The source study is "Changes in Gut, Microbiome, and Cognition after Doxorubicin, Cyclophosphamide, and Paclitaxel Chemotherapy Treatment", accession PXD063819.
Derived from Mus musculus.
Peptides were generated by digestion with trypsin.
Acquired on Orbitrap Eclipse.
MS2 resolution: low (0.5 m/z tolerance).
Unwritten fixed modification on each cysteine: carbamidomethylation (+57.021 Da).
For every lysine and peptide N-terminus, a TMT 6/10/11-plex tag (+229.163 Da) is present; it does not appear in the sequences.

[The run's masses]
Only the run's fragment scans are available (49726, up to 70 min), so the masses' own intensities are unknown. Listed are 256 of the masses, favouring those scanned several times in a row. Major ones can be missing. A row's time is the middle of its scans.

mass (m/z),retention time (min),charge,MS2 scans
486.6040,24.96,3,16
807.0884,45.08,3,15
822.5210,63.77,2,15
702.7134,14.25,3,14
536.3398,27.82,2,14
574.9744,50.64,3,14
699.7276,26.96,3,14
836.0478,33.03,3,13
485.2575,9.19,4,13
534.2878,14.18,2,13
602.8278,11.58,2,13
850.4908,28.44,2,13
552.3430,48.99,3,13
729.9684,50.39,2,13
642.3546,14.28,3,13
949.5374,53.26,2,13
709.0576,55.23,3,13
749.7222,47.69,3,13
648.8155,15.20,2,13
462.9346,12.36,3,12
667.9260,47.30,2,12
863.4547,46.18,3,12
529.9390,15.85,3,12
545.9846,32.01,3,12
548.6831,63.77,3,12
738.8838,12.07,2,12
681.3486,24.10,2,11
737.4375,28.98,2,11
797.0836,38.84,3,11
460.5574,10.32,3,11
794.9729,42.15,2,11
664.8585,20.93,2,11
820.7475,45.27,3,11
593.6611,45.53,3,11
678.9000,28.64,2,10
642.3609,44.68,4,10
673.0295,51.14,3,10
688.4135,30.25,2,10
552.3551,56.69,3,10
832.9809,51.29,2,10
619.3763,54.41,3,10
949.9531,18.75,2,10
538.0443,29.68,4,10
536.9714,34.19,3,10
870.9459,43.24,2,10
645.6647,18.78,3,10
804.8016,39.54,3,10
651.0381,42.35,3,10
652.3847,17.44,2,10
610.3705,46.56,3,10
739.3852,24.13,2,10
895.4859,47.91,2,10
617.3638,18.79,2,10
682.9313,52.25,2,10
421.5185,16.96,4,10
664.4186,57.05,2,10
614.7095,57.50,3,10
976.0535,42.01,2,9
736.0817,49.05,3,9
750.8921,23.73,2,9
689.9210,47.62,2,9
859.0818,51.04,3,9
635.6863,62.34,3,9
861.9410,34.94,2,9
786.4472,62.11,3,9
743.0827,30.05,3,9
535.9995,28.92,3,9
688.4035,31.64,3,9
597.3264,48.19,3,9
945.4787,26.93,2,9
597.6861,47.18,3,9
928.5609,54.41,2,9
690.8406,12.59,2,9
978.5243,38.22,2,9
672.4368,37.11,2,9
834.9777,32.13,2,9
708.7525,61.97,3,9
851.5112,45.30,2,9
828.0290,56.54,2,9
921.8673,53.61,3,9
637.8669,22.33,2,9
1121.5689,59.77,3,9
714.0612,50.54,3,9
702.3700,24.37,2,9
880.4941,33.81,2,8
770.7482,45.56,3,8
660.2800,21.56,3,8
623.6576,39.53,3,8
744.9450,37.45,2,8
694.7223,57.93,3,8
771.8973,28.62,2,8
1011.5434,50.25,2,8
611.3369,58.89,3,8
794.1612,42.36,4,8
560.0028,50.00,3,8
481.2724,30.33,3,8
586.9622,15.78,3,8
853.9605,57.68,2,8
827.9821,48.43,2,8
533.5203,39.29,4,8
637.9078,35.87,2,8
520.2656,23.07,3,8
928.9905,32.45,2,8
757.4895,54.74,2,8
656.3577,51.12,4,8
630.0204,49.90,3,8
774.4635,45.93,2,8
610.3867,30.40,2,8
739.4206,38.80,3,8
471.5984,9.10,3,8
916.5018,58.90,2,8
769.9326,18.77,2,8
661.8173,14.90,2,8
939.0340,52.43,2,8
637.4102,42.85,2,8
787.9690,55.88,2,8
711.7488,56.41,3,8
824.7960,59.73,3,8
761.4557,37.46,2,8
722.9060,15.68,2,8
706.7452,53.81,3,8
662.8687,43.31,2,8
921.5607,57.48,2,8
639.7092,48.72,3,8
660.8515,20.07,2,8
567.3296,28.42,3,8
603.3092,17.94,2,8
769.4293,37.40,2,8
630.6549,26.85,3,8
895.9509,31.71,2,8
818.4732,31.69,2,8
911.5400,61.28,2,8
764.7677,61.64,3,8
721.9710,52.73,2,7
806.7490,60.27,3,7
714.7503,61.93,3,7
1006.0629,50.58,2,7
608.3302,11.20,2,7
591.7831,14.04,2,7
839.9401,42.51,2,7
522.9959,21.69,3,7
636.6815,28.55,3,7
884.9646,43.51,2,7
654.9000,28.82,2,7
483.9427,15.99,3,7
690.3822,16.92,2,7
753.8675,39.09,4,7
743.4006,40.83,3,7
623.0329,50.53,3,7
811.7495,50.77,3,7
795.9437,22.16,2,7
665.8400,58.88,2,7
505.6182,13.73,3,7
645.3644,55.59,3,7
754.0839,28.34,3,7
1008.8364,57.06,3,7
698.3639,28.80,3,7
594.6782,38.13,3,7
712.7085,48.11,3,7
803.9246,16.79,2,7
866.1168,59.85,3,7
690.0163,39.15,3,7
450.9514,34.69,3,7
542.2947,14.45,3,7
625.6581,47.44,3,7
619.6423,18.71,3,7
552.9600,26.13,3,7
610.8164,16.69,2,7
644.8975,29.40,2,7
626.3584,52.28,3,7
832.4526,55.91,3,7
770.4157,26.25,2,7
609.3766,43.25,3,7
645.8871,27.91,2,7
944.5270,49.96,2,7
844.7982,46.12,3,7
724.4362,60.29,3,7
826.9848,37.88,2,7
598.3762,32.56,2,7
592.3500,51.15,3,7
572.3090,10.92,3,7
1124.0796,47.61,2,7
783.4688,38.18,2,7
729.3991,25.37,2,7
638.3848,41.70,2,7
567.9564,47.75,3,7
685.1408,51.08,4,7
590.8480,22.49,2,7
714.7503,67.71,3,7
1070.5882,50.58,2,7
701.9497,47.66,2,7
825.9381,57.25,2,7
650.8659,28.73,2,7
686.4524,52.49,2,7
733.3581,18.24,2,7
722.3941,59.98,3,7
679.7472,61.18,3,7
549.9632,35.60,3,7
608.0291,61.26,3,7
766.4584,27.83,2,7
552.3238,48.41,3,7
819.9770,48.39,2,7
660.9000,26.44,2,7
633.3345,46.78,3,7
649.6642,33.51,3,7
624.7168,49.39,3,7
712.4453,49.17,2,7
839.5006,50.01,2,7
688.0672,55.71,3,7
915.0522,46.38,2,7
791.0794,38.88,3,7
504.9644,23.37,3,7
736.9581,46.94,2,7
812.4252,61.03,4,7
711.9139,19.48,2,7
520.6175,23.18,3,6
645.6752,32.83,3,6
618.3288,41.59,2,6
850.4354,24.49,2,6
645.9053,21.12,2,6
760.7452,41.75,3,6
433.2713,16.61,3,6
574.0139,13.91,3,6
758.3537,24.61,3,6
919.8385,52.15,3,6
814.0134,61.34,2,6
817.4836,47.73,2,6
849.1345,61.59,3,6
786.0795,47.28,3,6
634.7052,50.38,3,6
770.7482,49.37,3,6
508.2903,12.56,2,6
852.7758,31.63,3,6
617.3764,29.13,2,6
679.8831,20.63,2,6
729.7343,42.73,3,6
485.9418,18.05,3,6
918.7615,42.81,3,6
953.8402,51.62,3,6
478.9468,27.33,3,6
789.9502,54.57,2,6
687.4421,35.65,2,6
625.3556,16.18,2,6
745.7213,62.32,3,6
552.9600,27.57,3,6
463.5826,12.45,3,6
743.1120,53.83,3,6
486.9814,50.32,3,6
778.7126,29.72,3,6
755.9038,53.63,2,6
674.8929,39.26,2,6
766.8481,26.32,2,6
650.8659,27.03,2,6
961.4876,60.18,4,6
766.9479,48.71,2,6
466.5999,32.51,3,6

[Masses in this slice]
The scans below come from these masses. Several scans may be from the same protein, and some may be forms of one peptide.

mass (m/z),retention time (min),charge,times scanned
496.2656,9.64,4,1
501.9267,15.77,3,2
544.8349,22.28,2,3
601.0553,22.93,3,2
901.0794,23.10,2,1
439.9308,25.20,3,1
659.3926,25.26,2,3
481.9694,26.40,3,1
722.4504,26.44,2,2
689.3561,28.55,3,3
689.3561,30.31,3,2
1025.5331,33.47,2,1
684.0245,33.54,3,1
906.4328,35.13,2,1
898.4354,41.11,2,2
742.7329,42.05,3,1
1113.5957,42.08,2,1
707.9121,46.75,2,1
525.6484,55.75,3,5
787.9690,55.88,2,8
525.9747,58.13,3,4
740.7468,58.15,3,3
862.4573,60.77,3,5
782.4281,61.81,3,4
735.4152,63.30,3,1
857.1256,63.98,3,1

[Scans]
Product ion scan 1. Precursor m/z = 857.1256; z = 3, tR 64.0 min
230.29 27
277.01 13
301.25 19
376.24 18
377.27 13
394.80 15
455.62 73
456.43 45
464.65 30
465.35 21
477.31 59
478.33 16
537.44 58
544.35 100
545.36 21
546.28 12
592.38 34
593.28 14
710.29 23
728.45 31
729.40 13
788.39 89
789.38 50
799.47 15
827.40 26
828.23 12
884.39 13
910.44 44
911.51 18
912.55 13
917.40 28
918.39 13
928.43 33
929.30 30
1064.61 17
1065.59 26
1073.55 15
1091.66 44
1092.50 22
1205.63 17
Leading candidate: AQDPSVTYLMGLFEPVDTK
Confidence: 0.99
Source protein: Intestinal-type alkaline phosphatase (Iap, P24822)
Fragment assignments:
301.25 → b1
376.24 → y1
394.80 → y5 2+
477.31 → y2
478.33 → y2 M+1
544.35 → b3
545.36 → b3 M+1
592.38 → y3
593.28 → y3 M+1
710.29 → b5-H2O
728.45 → b5
729.40 → b5 M+1
788.39 → y5
789.38 → y5 M+1
799.47 → a6
827.40 → b6
828.23 → b6 M+1
910.44 → b7-H2O
911.51 → b7-H2O M+1
917.40 → y6
918.39 → y6 M+1
928.43 → b7
1064.61 → y7
1073.55 → b8-H2O
1091.66 → b8
1092.50 → b8 M+1

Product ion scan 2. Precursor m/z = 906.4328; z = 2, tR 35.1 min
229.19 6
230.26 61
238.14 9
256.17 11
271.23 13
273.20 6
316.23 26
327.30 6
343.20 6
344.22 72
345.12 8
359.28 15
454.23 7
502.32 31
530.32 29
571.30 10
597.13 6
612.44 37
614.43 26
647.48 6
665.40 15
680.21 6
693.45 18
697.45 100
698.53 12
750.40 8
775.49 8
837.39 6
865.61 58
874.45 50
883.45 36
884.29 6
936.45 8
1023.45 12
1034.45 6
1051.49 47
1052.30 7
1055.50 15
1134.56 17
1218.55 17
Leading candidate: NWYGDADM(+15.99)PASALR
Confidence: 0.99
Source protein: Intestinal-type alkaline phosphatase (Iap, P24822)
Fragment assignments:
271.23 → y2-NH3
316.23 → a1
344.22 → b1
359.28 → y3
502.32 → a2
530.32 → b2
614.43 → y6
665.40 → a3
693.45 → b3
750.40 → b4
837.39 → a5
865.61 → b5
936.45 → b6
1034.45 → b7-NH3
1051.49 → b7
1052.30 → b7 M+1

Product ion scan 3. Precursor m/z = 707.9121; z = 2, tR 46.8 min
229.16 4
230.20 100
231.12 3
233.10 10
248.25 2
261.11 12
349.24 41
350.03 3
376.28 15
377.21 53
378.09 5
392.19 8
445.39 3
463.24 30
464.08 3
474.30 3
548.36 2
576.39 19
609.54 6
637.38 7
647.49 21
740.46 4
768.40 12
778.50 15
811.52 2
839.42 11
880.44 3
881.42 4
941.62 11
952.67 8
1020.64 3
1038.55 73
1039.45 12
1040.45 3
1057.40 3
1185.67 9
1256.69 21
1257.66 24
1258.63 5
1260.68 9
Leading candidate: FPYMALSK
Confidence: 0.99
Source protein: Intestinal-type alkaline phosphatase (Iap, P24822)
Fragment assignments:
349.24 → a1
376.28 → y1
377.21 → b1
378.09 → b1 M+1
445.39 → y2-H2O
463.24 → y2
464.08 → y2 M+1
474.30 → b2
576.39 → y3
637.38 → b3
647.49 → y4
740.46 → a4
768.40 → b4
778.50 → y5
811.52 → a5
839.42 → b5
941.62 → y6
952.67 → b6
1020.64 → y7-H2O
1038.55 → y7

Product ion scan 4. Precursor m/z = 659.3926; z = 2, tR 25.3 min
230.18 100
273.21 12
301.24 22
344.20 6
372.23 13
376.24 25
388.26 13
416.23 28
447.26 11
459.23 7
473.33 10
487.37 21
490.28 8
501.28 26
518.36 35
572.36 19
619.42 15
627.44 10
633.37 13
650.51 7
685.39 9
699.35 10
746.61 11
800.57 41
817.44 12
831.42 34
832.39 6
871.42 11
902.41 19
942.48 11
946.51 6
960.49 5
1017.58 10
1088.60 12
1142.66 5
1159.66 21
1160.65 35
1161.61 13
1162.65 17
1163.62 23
Leading candidate: AAEALDAAK
Confidence: 0.99
Source protein: Intestinal-type alkaline phosphatase (Iap, P24822) (or a close relative)
Fragment assignments:
273.21 → a1
301.24 → b1
344.20 → a2
372.23 → b2
376.24 → y1
447.26 → y2
473.33 → a3
501.28 → b3
518.36 → y3
572.36 → b4
633.37 → y4
650.51 → prec-H2O 2+
685.39 → b5
800.57 → b6
817.44 → y6
871.42 → b7
942.48 → b8
946.51 → y7
1017.58 → y8

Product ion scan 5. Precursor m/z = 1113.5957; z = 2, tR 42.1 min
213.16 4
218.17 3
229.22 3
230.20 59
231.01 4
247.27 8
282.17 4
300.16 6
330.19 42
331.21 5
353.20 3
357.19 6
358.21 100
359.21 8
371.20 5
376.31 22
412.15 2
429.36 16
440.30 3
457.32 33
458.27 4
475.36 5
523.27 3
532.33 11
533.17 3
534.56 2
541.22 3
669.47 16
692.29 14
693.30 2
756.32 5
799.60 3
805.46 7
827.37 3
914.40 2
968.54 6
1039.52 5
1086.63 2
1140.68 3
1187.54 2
Leading candidate: QVPDSASTATAYLCGVK
Confidence: 0.99
Source protein: Intestinal-type alkaline phosphatase (Iap, P24822)
Fragment assignments:
330.19 → a1
358.21 → b1
376.31 → y1
429.36 → a2
440.30 → b2-NH3
457.32 → b2
475.36 → y2
532.33 → y3
533.17 → y3 M+1
669.47 → b4
692.29 → y4
693.30 → y4 M+1
756.32 → b5
805.46 → y5
827.37 → b6
914.40 → b7
968.54 → y6
1039.52 → y7
1086.63 → b9
1140.68 → y8
1187.54 → b10

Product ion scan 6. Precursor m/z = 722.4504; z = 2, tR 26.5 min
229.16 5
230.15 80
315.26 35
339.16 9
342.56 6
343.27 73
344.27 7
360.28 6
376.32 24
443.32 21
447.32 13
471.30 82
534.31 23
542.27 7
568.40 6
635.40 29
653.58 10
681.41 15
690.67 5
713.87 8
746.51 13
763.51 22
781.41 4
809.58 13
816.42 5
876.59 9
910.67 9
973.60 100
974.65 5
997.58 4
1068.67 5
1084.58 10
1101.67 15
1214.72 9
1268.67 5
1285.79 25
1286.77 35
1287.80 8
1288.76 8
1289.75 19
Leading candidate: LQPIQTSAK
Confidence: 0.99
Source protein: Intestinal-type alkaline phosphatase (Iap, P24822)
Fragment assignments:
315.26 → a1
343.27 → b1
376.32 → y1
443.32 → a2
447.32 → y2
471.30 → b2
534.31 → y3
542.27 → y8-H2O 2+
568.40 → b3
635.40 → y4
681.41 → b4
746.51 → y5-NH3
763.51 → y5
809.58 → b5
876.59 → y6
910.67 → b6
973.60 → y7
974.65 → y7 M+1
997.58 → b7
1068.67 → b8
1084.58 → y8-NH3
1101.67 → y8

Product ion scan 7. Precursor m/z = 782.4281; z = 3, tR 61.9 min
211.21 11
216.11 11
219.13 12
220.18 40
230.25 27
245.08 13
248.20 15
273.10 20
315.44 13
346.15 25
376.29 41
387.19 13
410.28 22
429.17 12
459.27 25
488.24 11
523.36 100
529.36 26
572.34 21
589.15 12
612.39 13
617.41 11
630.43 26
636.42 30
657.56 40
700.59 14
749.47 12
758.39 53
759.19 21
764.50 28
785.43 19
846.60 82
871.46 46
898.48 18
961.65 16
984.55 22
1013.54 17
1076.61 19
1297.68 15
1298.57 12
Leading candidate: DIATQLISNM(+15.99)DINVILGGGR
Confidence: 0.99
Source protein: Intestinal-type alkaline phosphatase (Iap, P24822)
Fragment assignments:
230.25 → y5 2+
346.15 → y4
459.27 → y5
529.36 → b3
572.34 → y6
612.39 → b4-H2O
630.43 → b4
758.39 → b5
785.43 → y8
871.46 → b6
898.48 → y9
984.55 → b7
1013.54 → y10

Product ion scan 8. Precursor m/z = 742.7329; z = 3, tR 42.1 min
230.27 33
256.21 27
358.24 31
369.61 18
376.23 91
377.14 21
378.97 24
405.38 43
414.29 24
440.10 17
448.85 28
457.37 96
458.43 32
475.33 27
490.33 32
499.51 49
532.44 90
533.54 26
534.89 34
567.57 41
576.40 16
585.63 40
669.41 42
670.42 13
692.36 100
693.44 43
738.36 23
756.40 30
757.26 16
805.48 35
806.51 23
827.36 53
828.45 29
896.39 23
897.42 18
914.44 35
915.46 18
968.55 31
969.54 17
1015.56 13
The same neutral mass as scan 5, at another charge and at about the same time. The peaks in common include that scan's b6, b7, y1, y2, y3, y4, y5 and y6.
Leading candidate: QVPDSASTATAYLCGVK
Confidence: 0.99
Source protein: Intestinal-type alkaline phosphatase (Iap, P24822)
Fragment assignments:
358.24 → b1
376.23 → y1
377.14 → y1 M+1
414.29 → b6 2+
457.37 → b2 or y2-H2O
475.33 → y2
532.44 → y3
533.54 → y3 M+1
534.89 → b9-H2O 2+
669.41 → b4
670.42 → b4 M+1
692.36 → y4
693.44 → y4 M+1
738.36 → b5-H2O
756.40 → b5
757.26 → b5 M+1
805.48 → y5
806.51 → y5 M+1
827.36 → b6
828.45 → b6 M+1
896.39 → b7-H2O
914.44 → b7
915.46 → b7 M+1
968.55 → y6
969.54 → y6 M+1
1015.56 → b8

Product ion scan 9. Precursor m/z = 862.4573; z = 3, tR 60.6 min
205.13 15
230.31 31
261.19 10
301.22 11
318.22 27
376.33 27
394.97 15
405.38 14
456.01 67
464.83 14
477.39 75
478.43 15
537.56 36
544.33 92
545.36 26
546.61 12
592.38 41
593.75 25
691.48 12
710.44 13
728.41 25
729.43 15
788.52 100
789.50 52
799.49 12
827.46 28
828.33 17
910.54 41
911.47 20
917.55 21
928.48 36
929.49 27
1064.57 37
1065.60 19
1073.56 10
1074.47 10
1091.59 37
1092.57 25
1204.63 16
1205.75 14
Against scan 1, this peptide measures about 16.00 Da heavier. Shared peaks include that scan's b8, y1, y2, y3, y5, y5 2+, y6 and y7.
Leading candidate: AQDPSVTYLM(+15.99)GLFEPVDTK
Confidence: 0.99
Source protein: Intestinal-type alkaline phosphatase (Iap, P24822)
Fragment assignments:
301.22 → b1
376.33 → y1
394.97 → y5 2+
464.83 → b7 2+
477.39 → y2
478.43 → y2 M+1
544.33 → b3
545.36 → b3 M+1
592.38 → y3
691.48 → y4
710.44 → b5-H2O
728.41 → b5
729.43 → b5 M+1
788.52 → y5
789.50 → y5 M+1
799.49 → a6
827.46 → b6
828.33 → b6 M+1
910.54 → b7-H2O
917.55 → y6
928.48 → b7
1064.57 → y7
1065.60 → y7 M+1
1073.56 → b8-H2O
1091.59 → b8
1092.57 → b8 M+1
1204.63 → b9
1205.75 → b9 M+1

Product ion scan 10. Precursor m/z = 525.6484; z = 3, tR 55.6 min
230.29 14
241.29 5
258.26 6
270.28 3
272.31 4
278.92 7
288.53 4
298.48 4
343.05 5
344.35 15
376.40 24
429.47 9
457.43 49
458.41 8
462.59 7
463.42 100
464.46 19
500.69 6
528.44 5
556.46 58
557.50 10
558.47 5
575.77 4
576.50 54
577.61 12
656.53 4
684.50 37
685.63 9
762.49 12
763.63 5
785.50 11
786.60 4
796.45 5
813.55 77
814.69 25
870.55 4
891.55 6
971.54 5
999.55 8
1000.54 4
Leading candidate: NLVQEWLSK
Confidence: 0.99
Source protein: Intestinal-type alkaline phosphatase (Iap, P24822)
Fragment assignments:
343.05 → b4 2+
344.35 → b1
376.40 → y1
429.47 → a2
457.43 → b2
458.41 → b2 M+1
463.42 → y2
464.46 → y2 M+1
528.44 → a3
556.46 → b3
557.50 → b3 M+1
576.50 → y3
577.61 → y3 M+1
684.50 → b4
685.63 → b4 M+1
762.49 → y4
763.63 → y4 M+1
813.55 → b5
814.69 → b5 M+1
891.55 → y5
999.55 → b6
1000.54 → b6 M+1

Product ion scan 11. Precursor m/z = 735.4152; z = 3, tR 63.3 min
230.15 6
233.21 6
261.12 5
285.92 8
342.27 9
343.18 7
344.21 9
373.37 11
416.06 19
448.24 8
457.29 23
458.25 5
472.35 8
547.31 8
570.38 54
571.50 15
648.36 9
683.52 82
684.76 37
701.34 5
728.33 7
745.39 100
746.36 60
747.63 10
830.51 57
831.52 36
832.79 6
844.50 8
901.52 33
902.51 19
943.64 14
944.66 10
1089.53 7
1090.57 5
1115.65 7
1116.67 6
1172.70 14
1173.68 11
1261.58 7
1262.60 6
Leading candidate: NLIIFLGDGMGVPTVTATR
Confidence: 0.99
Source protein: Intestinal-type alkaline phosphatase (Iap, P24822)
Fragment assignments:
285.92 → b3 2+
342.27 → b4 2+
344.21 → b1
373.37 → y7 2+
416.06 → b5 2+
448.24 → y4
457.29 → b2
458.25 → b2 M+1
472.35 → b6 2+
547.31 → y5
570.38 → b3
571.50 → b3 M+1
648.36 → y6
683.52 → b4
728.33 → y7-NH3
745.39 → y7
746.36 → y7 M+1
830.51 → b5
831.52 → b5 M+1
844.50 → y8
901.52 → y9
902.51 → y9 M+1
943.64 → b6
944.66 → b6 M+1
1089.53 → y11
1090.57 → y11 M+1
1115.65 → b8
1116.67 → b8 M+1
1172.70 → b9
1173.68 → b9 M+1
1261.58 → y13
1262.60 → y13 M+1

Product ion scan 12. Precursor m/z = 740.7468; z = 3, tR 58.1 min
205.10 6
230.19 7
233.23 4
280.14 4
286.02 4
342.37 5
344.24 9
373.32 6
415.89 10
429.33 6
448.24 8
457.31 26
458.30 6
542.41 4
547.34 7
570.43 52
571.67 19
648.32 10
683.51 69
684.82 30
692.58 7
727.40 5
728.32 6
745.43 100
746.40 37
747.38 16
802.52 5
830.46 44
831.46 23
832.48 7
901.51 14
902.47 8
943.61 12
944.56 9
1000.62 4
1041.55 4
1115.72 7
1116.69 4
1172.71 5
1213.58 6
Relative to scan 11, the neutral mass is about 15.99 Da heavier. Recurring here: that scan's b8, b9, y4, y5, y6, y7, y7 2+ and y9.
Leading candidate: NLIIFLGDGM(+15.99)GVPTVTATR
Confidence: 0.99
Source protein: Intestinal-type alkaline phosphatase (Iap, P24822)
Fragment assignments:
344.24 → b1
373.32 → y7 2+
415.89 → b5 2+
429.33 → a2
448.24 → y4
457.31 → b2
458.30 → b2 M+1
542.41 → a3
547.34 → y5
570.43 → b3
648.32 → y6
683.51 → b4
727.40 → y7-H2O
728.32 → y7-NH3
745.43 → y7
746.40 → y7 M+1
802.52 → a5
830.46 → b5
831.46 → b5 M+1
901.51 → y9
902.47 → y9 M+1
943.61 → b6
944.56 → b6 M+1
1000.62 → b7
1115.72 → b8
1116.69 → b8 M+1
1172.71 → b9

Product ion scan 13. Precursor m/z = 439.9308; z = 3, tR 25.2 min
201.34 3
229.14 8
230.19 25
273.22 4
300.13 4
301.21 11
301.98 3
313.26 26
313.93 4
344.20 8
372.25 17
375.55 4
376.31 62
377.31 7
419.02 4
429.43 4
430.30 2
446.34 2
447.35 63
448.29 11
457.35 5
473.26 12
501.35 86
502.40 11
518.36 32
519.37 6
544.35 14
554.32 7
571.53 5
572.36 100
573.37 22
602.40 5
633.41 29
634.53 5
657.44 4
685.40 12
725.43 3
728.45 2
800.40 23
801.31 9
The same neutral mass as scan 4, in a different charge state and at about the same time. Recurring here: that scan's b3, b4, b5, b6, y1, y2, y3 and y4.
Leading candidate: AAEALDAAK
Confidence: 0.99
Source protein: Intestinal-type alkaline phosphatase (Iap, P24822) (or a close relative)
Fragment assignments:
273.22 → a1
301.21 → b1
344.20 → a2
372.25 → b2
376.31 → y1
377.31 → y1 M+1
447.35 → y2
448.29 → y2 M+1
473.26 → a3
501.35 → b3
502.40 → b3 M+1
518.36 → y3
519.37 → y3 M+1
554.32 → b4-H2O
572.36 → b4
573.37 → b4 M+1
633.41 → y4
634.53 → y4 M+1
685.40 → b5
728.45 → y5-H2O
800.40 → b6
801.31 → b6 M+1

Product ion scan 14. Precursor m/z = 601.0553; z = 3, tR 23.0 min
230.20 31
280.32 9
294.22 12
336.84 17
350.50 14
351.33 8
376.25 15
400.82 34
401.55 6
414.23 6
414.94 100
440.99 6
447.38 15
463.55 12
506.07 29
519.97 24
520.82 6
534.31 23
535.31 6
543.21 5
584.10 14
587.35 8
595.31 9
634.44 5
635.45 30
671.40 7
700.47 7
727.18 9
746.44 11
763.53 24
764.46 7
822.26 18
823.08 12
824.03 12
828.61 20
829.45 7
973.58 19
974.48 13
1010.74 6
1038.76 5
Against scan 6, this peptide measures about 357.26 Da heavier. Shared peaks include scan 6's y1, y2, y3, y4, y5 and y7. Moved by the same mass: scan 6's b1 to 700.47 (b2 here), b2 to 828.61 (b3 here), b4 to 1038.76 (b5 here).
Leading candidate: KLQPIQTSAK
Confidence: 0.99
Source protein: Intestinal-type alkaline phosphatase (Iap, P24822)
Fragment assignments:
294.22 → b1 2+
376.25 → y1
414.94 → b3 2+
447.38 → y2
463.55 → b4 2+
519.97 → b5 2+
534.31 → y3
535.31 → y3 M+1
584.10 → b6 2+
587.35 → b1
595.31 → prec-H2O 3+
634.44 → b7 2+
635.45 → y4
700.47 → b2
746.44 → y5-NH3
763.53 → y5
764.46 → y5 M+1
828.61 → b3
829.45 → b3 M+1
973.58 → y7
974.48 → y7 M+1
1038.76 → b5

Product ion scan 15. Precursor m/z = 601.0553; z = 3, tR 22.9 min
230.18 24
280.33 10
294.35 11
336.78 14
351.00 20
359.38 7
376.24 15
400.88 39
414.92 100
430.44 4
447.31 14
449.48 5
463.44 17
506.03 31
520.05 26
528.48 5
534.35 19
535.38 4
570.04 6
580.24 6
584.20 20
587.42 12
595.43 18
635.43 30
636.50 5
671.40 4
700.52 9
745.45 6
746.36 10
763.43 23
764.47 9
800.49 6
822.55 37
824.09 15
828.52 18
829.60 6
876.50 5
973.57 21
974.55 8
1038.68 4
Same precursor as scan 14 and at about the same time. The peaks in common include that scan's b5 2+, b6 2+, y1, y2, y3, y4, y5 and y7.
Leading candidate: KLQPIQTSAK
Confidence: 0.99
Source protein: Intestinal-type alkaline phosphatase (Iap, P24822)
Fragment assignments:
294.35 → b1 2+
351.00 → b2 2+
376.24 → y1
414.92 → b3 2+
447.31 → y2
463.44 → b4 2+
520.05 → b5 2+
534.35 → y3
535.38 → y3 M+1
584.20 → b6 2+
587.42 → b1
595.43 → prec-H2O 3+
635.43 → y4
636.50 → y4 M+1
700.52 → b2
745.45 → y5-H2O
763.43 → y5
764.47 → y5 M+1
800.49 → a3
828.52 → b3
829.60 → b3 M+1
876.50 → y6
973.57 → y7
974.55 → y7 M+1
1038.68 → b5

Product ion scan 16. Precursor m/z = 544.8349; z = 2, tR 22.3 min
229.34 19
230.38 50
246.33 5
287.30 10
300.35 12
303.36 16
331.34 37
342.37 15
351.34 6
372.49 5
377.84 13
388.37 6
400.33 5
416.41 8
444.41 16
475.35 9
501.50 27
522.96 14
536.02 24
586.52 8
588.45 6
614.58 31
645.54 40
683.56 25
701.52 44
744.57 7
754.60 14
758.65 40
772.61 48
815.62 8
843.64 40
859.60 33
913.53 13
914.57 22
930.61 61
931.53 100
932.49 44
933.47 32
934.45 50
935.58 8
Leading candidate: TIGLSAAAR
Confidence: 0.99
Source protein: Intestinal-type alkaline phosphatase (Iap, P24822)
Fragment assignments:
229.34 → y2-NH3 or y5-H2O 2+
246.33 → y2
300.35 → y3-NH3
303.36 → a1
331.34 → b1
388.37 → y4
416.41 → a2
444.41 → b2
475.35 → y5
501.50 → b3
536.02 → prec-H2O 2+
586.52 → a4
588.45 → y6
614.58 → b4
645.54 → y7
683.56 → b5-H2O
701.52 → b5
744.57 → a6
754.60 → b6-H2O
758.65 → y8
772.61 → b6
815.62 → a7
843.64 → b7
914.57 → b8

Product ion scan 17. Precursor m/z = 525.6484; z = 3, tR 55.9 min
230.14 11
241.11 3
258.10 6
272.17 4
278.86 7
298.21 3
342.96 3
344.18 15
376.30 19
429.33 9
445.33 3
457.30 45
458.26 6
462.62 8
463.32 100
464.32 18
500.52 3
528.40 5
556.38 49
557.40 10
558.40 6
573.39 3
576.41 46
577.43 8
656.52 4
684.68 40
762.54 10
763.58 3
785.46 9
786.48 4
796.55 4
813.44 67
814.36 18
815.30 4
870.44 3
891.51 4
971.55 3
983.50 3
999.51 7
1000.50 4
Same precursor as scan 10 and at about the same time. The peaks in common include that scan's b4 2+, b5, b6, y1, y2, y3, y4 and y5.
Leading candidate: NLVQEWLSK
Confidence: 0.99
Source protein: Intestinal-type alkaline phosphatase (Iap, P24822)
Fragment assignments:
342.96 → b4 2+
344.18 → b1
376.30 → y1
429.33 → a2
445.33 → y2-H2O
457.30 → b2
458.26 → b2 M+1
463.32 → y2
464.32 → y2 M+1
500.52 → b6 2+
528.40 → a3
556.38 → b3
557.40 → b3 M+1
576.41 → y3
577.43 → y3 M+1
762.54 → y4
763.58 → y4 M+1
785.46 → a5
813.44 → b5
814.36 → b5 M+1
891.51 → y5
999.51 → b6
1000.50 → b6 M+1

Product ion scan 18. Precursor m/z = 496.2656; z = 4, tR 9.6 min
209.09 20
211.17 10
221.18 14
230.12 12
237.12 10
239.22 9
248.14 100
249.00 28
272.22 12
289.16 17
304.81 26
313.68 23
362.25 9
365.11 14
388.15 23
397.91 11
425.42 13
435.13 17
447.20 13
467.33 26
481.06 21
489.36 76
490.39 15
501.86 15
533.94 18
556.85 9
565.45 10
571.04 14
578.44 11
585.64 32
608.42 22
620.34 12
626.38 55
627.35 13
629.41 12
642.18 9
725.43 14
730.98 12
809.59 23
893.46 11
Leading candidate: VQHASPSGTYVHTVNR
Confidence: 0.90
Source protein: Intestinal-type alkaline phosphatase (Iap, P24822)
Fragment assignments:
289.16 → y2
313.68 → y5 2+
388.15 → y3
425.42 → b6 2+
489.36 → y4
490.39 → y4 M+1
620.34 → b10-H2O 2+
626.38 → y5
627.35 → y5 M+1
629.41 → b10 2+
725.43 → y6

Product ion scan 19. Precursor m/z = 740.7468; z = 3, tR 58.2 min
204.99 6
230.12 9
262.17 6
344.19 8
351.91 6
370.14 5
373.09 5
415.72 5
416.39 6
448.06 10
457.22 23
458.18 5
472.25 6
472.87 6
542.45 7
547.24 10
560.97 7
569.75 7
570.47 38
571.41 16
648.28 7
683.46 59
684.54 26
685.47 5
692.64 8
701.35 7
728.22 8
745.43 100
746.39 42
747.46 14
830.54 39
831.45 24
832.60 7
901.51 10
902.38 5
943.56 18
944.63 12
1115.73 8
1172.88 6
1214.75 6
The same precursor as scan 12 and at about the same time. Shared peaks include that scan's b6, b8, b9, y4, y5, y6, y7 and y9.
Leading candidate: NLIIFLGDGM(+15.99)GVPTVTATR
Confidence: 0.99
Source protein: Intestinal-type alkaline phosphatase (Iap, P24822)
Fragment assignments:
344.19 → b1
448.06 → y4
457.22 → b2
458.18 → b2 M+1
542.45 → a3
547.24 → y5
570.47 → b3
571.41 → b3 M+1
648.28 → y6
683.46 → b4
684.54 → b4 M+1
745.43 → y7
746.39 → y7 M+1
830.54 → b5
831.45 → b5 M+1
901.51 → y9
902.38 → y9 M+1
943.56 → b6
944.63 → b6 M+1
1115.73 → b8
1172.88 → b9

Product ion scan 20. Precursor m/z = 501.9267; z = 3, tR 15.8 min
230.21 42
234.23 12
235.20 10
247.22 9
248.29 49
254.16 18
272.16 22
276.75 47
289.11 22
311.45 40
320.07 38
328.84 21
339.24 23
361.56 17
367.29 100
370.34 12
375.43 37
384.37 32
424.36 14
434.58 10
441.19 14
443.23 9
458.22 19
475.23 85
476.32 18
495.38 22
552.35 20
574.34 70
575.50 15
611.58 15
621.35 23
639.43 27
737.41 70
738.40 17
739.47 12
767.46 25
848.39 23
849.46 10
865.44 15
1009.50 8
Leading candidate: HQGSQYVWNR
Confidence: 0.99
Source protein: Intestinal-type alkaline phosphatase (Iap, P24822)
Fragment assignments:
248.29 → b2 2+
272.16 → y2-NH3
276.75 → b3 2+
289.11 → y2
320.07 → b4 2+
339.24 → a1
367.29 → b1
375.43 → b5-H2O 2+
384.37 → b5 2+
458.22 → y3-NH3
475.23 → y3
476.32 → y3 M+1
495.38 → b2
552.35 → b3
574.34 → y4
575.50 → y4 M+1
621.35 → b4-H2O
639.43 → b4
737.41 → y5
738.40 → y5 M+1
767.46 → b5
848.39 → y6-NH3
849.46 → y6-NH3 M+1
865.44 → y6
1009.50 → y8

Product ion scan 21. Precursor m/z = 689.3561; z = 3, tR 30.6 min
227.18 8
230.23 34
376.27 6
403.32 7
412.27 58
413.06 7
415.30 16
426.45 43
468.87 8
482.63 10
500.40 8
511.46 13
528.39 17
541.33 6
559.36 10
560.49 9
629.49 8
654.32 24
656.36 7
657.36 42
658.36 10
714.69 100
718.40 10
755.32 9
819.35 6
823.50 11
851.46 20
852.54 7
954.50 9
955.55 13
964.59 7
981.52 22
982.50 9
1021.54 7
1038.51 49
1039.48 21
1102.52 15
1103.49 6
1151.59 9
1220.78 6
Leading candidate: GQLEGHLGPETPLAM(+15.99)DR
Confidence: 0.99
Source protein: Intestinal-type alkaline phosphatase (Iap, P24822)
Fragment assignments:
415.30 → b2
426.45 → b6 2+
500.40 → a3
511.46 → b8 2+
528.39 → b3
629.49 → a4
657.36 → b4
658.36 → b4 M+1
714.69 → b12-H2O 2+
718.40 → y6
819.35 → y7
823.50 → a6
851.46 → b6
852.54 → b6 M+1
964.59 → b7
1021.54 → b8
1102.52 → y10
1103.49 → y10 M+1

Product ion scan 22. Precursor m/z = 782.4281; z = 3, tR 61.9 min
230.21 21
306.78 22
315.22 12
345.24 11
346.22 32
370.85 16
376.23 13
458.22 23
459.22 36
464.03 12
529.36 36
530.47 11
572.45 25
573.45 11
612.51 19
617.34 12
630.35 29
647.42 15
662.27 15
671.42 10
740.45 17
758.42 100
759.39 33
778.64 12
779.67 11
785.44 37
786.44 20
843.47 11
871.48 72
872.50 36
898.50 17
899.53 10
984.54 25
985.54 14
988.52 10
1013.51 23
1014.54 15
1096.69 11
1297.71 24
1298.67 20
The same precursor as scan 7 and at about the same time. Recurring here: that scan's b6, b7, y4, y5, y5 2+, y8, y9 and y10.
Leading candidate: DIATQLISNM(+15.99)DINVILGGGR
Confidence: 0.99
Source protein: Intestinal-type alkaline phosphatase (Iap, P24822)
Fragment assignments:
230.21 → y5 2+
345.24 → b1
346.22 → y4
458.22 → b2
459.22 → y5
529.36 → b3
530.47 → b3 M+1
572.45 → y6 or y11-NH3 2+
630.35 → b4
671.42 → y7
740.45 → b5-H2O
758.42 → b5
759.39 → b5 M+1
785.44 → y8
786.44 → y8 M+1
843.47 → a6
871.48 → b6
872.50 → b6 M+1
898.50 → y9
899.53 → y9 M+1
984.54 → b7
985.54 → b7 M+1
1013.51 → y10
1014.54 → y10 M+1

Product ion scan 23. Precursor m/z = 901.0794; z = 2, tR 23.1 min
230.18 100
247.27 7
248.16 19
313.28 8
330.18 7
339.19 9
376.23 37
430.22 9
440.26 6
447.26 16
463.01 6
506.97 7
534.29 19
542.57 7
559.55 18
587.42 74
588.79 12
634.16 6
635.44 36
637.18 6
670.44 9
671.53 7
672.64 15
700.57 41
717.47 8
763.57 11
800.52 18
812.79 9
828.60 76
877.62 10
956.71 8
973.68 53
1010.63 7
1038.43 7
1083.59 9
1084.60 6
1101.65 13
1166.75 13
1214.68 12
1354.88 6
Same neutral mass as scan 14, in a different charge state and at about the same time. The peaks in common include scan 14's b2, b3, y1, y2, y3, y4, y5 and y7.
Leading candidate: KLQPIQTSAK
Confidence: 0.99
Source protein: Intestinal-type alkaline phosphatase (Iap, P24822)
Fragment assignments:
376.23 → y1
447.26 → y2
534.29 → y3
559.55 → a1
587.42 → b1
635.44 → y4
672.64 → a2
700.57 → b2
763.57 → y5
800.52 → a3
828.60 → b3
973.68 → y7
1010.63 → a5
1083.59 → y8-H2O
1101.65 → y8
1166.75 → b6
1214.68 → y9
1354.88 → b8

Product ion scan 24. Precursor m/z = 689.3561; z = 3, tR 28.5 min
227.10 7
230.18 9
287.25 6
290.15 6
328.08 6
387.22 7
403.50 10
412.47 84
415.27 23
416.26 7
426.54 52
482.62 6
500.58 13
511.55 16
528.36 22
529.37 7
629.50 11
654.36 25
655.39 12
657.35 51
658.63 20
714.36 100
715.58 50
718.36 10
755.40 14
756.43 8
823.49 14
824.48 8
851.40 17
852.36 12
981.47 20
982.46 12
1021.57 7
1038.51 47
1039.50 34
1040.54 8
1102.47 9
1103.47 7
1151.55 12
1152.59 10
The same precursor as scan 21, but 2 min earlier. Recurring here: scan 21's b3, b4, b6, b6 2+, b8, b8 2+, y6 and y10.
Leading candidate: GQLEGHLGPETPLAM(+15.99)DR
Confidence: 0.99
Source protein: Intestinal-type alkaline phosphatase (Iap, P24822)
Fragment assignments:
287.25 → b1
290.15 → y2
387.22 → a2
415.27 → b2
416.26 → b2 M+1
426.54 → b6 2+
482.62 → b7 2+
511.55 → b8 2+
528.36 → b3
529.37 → b3 M+1
657.35 → b4
714.36 → b5
718.36 → y6
823.49 → a6
851.40 → b6
1021.57 → b8
1102.47 → y10
1103.47 → y10 M+1

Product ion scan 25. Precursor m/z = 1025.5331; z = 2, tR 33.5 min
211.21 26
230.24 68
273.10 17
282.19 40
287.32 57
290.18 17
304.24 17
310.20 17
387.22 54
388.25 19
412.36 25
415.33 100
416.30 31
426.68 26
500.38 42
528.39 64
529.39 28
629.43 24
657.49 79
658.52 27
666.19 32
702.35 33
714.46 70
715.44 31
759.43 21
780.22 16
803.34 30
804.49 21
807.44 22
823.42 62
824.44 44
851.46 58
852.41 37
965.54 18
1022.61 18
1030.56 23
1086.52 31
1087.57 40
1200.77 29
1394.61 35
Against scan 21, this peptide measures about 15.99 Da lighter. The peaks in common include scan 21's b2, b3, b4 and b6. Moved by the same mass: scan 21's y6 to 702.35, y7 to 803.34, y10 to 1086.52.
Leading candidate: GQLEGHLGPETPLAMDR
Confidence: 0.99
Source protein: Intestinal-type alkaline phosphatase (Iap, P24822)
Fragment assignments:
273.10 → y2-NH3
287.32 → b1
290.18 → y2
387.22 → a2
415.33 → b2
416.30 → b2 M+1
500.38 → a3
528.39 → b3
529.39 → b3 M+1
629.43 → a4
657.49 → b4
658.52 → b4 M+1
702.35 → y6
714.46 → b5
715.44 → b5 M+1
780.22 → b13 2+
803.34 → y7
851.46 → b6
852.41 → b6 M+1
1086.52 → y10

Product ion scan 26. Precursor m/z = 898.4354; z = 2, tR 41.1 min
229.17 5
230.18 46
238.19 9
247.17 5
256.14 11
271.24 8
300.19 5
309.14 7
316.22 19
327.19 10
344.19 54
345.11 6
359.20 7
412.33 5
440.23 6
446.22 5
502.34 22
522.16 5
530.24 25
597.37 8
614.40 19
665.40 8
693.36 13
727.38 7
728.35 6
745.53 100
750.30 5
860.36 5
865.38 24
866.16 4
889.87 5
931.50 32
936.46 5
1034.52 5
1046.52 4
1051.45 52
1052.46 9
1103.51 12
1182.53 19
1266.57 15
Compared with scan 2, this peptide measures about 15.99 Da lighter. Shared peaks include that scan's b2, b3, b4, b5, b6, b7, y3 and y6.
Leading candidate: NWYGDADMPASALR
Confidence: 0.99
Source protein: Intestinal-type alkaline phosphatase (Iap, P24822)
Fragment assignments:
271.24 → y2-NH3
316.22 → a1
344.19 → b1
359.20 → y3
446.22 → y4
502.34 → a2
530.24 → b2
597.37 → y6-NH3
614.40 → y6
665.40 → a3
693.36 → b3
727.38 → y7-H2O
745.53 → y7
750.30 → b4
860.36 → y8
865.38 → b5
931.50 → y9
936.46 → b6
1034.52 → b7-NH3
1046.52 → y10
1051.45 → b7
1052.46 → b7 M+1
1103.51 → y11
1182.53 → b8
1266.57 → y12

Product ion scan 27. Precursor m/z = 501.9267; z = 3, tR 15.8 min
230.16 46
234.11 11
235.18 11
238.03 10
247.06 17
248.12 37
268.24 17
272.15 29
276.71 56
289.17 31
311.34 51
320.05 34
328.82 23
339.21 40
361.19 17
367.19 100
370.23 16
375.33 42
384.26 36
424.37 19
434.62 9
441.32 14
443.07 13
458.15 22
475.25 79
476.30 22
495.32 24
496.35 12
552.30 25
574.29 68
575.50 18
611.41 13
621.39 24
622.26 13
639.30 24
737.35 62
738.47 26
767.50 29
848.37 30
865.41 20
Same precursor as scan 20 and at about the same time. Shared peaks include that scan's b4, b5, b5 2+, y2, y3, y4, y5 and y6.
Leading candidate: HQGSQYVWNR
Confidence: 0.99
Source protein: Intestinal-type alkaline phosphatase (Iap, P24822)
Fragment assignments:
248.12 → b2 2+
272.15 → y2-NH3
276.71 → b3 2+
289.17 → y2
339.21 → a1
367.19 → b1
375.33 → b5-H2O 2+
384.26 → b5 2+
458.15 → y3-NH3
475.25 → y3
476.30 → y3 M+1
495.32 → b2
552.30 → b3
574.29 → y4
621.39 → b4-H2O
639.30 → b4
737.35 → y5
738.47 → y5 M+1
767.50 → b5
865.41 → y6

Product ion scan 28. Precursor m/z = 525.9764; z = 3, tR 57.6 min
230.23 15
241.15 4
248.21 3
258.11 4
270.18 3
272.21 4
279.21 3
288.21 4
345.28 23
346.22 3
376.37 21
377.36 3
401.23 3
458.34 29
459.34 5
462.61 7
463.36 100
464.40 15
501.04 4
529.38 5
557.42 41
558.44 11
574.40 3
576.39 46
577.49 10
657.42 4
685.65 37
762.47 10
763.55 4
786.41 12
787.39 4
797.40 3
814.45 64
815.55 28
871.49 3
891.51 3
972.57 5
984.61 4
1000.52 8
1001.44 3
Against scan 10, the neutral mass is about 0.98 Da heavier. Shared peaks include that scan's y1, y2, y3, y4 and y5.
Leading candidate: N(+0.98)LVQEWLSK
Confidence: 0.99
Source protein: Intestinal-type alkaline phosphatase (Iap, P24822)
Fragment assignments:
345.28 → b1
376.37 → y1
377.36 → y1 M+1
458.34 → b2
459.34 → b2 M+1
463.36 → y2
464.40 → y2 M+1
501.04 → b6 2+
529.38 → a3
557.42 → b3 or b7 2+
576.39 → y3
577.49 → y3 M+1
685.65 → b4
762.47 → y4
763.55 → y4 M+1
814.45 → b5
815.55 → b5 M+1
891.51 → y5
1000.52 → b6
1001.44 → b6 M+1

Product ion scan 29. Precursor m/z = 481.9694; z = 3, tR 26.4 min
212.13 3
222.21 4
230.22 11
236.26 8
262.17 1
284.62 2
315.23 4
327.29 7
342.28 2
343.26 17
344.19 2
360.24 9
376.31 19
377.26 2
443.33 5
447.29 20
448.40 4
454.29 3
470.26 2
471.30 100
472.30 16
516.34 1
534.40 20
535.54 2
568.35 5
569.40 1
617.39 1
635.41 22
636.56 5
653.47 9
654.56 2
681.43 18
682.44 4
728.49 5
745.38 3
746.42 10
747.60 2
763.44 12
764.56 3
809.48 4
The same neutral mass as scan 6, in a different charge state and at about the same time. Recurring here: scan 6's b3, b4, b5, y1, y2, y3, y4 and y5.
Leading candidate: LQPIQTSAK
Confidence: 0.99
Source protein: Intestinal-type alkaline phosphatase (Iap, P24822)
Fragment assignments:
236.26 → b2 2+
315.23 → a1
343.26 → b1
376.31 → y1
377.26 → y1 M+1
443.33 → a2
447.29 → y2
448.40 → y2 M+1
454.29 → b2-NH3
471.30 → b2
472.30 → b2 M+1
534.40 → y3
535.54 → y3 M+1
568.35 → b3
569.40 → b3 M+1
635.41 → y4
636.56 → y4 M+1
653.47 → a4
681.43 → b4
682.44 → b4 M+1
746.42 → y5-NH3
747.60 → y5-NH3 M+1
763.44 → y5
764.56 → y5 M+1
809.48 → b5

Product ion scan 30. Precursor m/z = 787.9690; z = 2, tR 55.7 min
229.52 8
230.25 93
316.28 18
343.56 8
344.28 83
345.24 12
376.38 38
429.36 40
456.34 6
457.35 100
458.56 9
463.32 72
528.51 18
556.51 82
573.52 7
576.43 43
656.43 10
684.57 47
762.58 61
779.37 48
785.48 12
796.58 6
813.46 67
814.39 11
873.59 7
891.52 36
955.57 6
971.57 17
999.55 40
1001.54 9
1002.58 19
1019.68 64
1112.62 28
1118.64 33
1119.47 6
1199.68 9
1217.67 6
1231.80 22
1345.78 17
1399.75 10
The same neutral mass as scan 10, in a different charge state and at about the same time. Shared peaks include that scan's b4, b5, b6, y1, y2, y3, y4 and y5.
Leading candidate: NLVQEWLSK
Confidence: 0.99
Source protein: Intestinal-type alkaline phosphatase (Iap, P24822)
Fragment assignments:
316.28 → a1
344.28 → b1
376.38 → y1
429.36 → a2
457.35 → b2
463.32 → y2
528.51 → a3
556.51 → b3
576.43 → y3
656.43 → a4
684.57 → b4
762.58 → y4
779.37 → prec-H2O 2+
785.48 → a5
796.58 → b5-NH3
813.46 → b5
814.39 → b5 M+1
873.59 → y5-H2O
891.52 → y5
971.57 → a6
999.55 → b6
1001.54 → y6-H2O
1002.58 → y6-NH3
1019.68 → y6
1112.62 → b7
1118.64 → y7
1119.47 → y7 M+1
1199.68 → b8
1231.80 → y8

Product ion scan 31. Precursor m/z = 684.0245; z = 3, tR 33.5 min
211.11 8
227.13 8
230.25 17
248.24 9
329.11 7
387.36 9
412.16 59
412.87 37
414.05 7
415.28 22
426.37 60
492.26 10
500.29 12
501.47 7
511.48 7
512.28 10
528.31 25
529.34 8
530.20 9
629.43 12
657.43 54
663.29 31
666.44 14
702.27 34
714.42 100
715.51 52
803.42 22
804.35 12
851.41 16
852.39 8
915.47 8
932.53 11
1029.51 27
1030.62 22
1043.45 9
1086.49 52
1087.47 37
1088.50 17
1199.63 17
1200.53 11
Same neutral mass as scan 25, in a different charge state and at about the same time. Shared peaks include that scan's b2, b3, b4, b5, b6, y6, y7 and y10.
Leading candidate: GQLEGHLGPETPLAMDR
Confidence: 0.99
Source protein: Intestinal-type alkaline phosphatase (Iap, P24822)
Fragment assignments:
211.11 → y3 2+
329.11 → b4 2+
387.36 → a2
415.28 → b2
426.37 → b6 2+
492.26 → y4
500.29 → a3
511.48 → b8 2+
528.31 → b3
529.34 → b3 M+1
629.43 → a4
657.43 → b4
702.27 → y6
714.42 → b5
715.51 → b5 M+1
803.42 → y7
804.35 → y7 M+1
851.41 → b6
852.39 → b6 M+1
915.47 → y8-NH3
932.53 → y8
1029.51 → y9
1030.62 → y9 M+1
1086.49 → y10
1087.47 → y10 M+1
1199.63 → y11
1200.53 → y11 M+1

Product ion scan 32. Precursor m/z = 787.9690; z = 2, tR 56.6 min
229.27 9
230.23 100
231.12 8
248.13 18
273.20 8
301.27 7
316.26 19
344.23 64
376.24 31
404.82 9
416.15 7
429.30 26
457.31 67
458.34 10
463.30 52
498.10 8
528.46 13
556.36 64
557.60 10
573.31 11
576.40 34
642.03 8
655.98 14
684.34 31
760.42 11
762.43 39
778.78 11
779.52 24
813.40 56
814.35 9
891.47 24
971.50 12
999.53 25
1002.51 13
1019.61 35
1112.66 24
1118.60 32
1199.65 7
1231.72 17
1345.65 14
The same precursor as scan 30. The peaks in common include scan 30's y1, y2, y3, y4, y5, y6, y7 and y8.
Leading candidate: NLVQEWLSK
Confidence: 0.99
Source protein: Intestinal-type alkaline phosphatase (Iap, P24822)
Fragment assignments:
316.26 → a1
344.23 → b1
376.24 → y1
429.30 → a2
457.31 → b2
458.34 → b2 M+1
463.30 → y2
528.46 → a3
556.36 → b3
576.40 → y3
684.34 → b4
762.43 → y4
778.78 → prec-H2O 2+
813.40 → b5
814.35 → b5 M+1
891.47 → y5
971.50 → a6
999.53 → b6
1002.51 → y6-NH3
1019.61 → y6
1112.66 → b7
1118.60 → y7
1199.65 → b8
1231.72 → y8

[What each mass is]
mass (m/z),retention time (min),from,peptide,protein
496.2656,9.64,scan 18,VQHASPSGTYVHTVNR,Iap
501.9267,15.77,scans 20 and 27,HQGSQYVWNR,Iap
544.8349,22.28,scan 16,TIGLSAAAR,Iap
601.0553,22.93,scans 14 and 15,KLQPIQTSAK,Iap
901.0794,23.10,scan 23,KLQPIQTSAK,Iap
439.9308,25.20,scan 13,AAEALDAAK,Iap (or a close relative)
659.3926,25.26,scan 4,AAEALDAAK,Iap (or a close relative)
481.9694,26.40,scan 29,LQPIQTSAK,Iap
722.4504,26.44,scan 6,LQPIQTSAK,Iap
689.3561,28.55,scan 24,GQLEGHLGPETPLAM(+15.99)DR,Iap
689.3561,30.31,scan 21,GQLEGHLGPETPLAM(+15.99)DR,Iap
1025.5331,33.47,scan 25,GQLEGHLGPETPLAMDR,Iap
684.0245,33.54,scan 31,GQLEGHLGPETPLAMDR,Iap
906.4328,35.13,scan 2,NWYGDADM(+15.99)PASALR,Iap
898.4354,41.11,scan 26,NWYGDADMPASALR,Iap
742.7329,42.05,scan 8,QVPDSASTATAYLCGVK,Iap
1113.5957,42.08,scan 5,QVPDSASTATAYLCGVK,Iap
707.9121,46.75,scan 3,FPYMALSK,Iap
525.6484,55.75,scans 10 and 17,NLVQEWLSK,Iap
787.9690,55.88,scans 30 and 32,NLVQEWLSK,Iap
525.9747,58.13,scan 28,N(+0.98)LVQEWLSK,Iap
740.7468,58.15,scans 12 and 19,NLIIFLGDGM(+15.99)GVPTVTATR,Iap
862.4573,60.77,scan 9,AQDPSVTYLM(+15.99)GLFEPVDTK,Iap
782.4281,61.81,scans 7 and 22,DIATQLISNM(+15.99)DINVILGGGR,Iap
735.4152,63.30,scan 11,NLIIFLGDGMGVPTVTATR,Iap
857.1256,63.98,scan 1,AQDPSVTYLMGLFEPVDTK,Iap

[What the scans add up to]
- Scans 1, 2, 3, 4, 5, 6, 7, 8, 9, 10, 11, 12, 13, 14, 15, 16, 17, 18, 19, 20, 21, 22, 23, 24, 25, 26, 27, 28, 29, 30, 31 and 32: 14 peptides of Intestinal-type alkaline phosphatase (Iap, P24822). These scans cover residues 35-72, 76-100, 107-123, 128-136, 170-199, 204-223, 251-269 and 276-294 of its 559 residues. 1 of the peptides could also come from a close relative.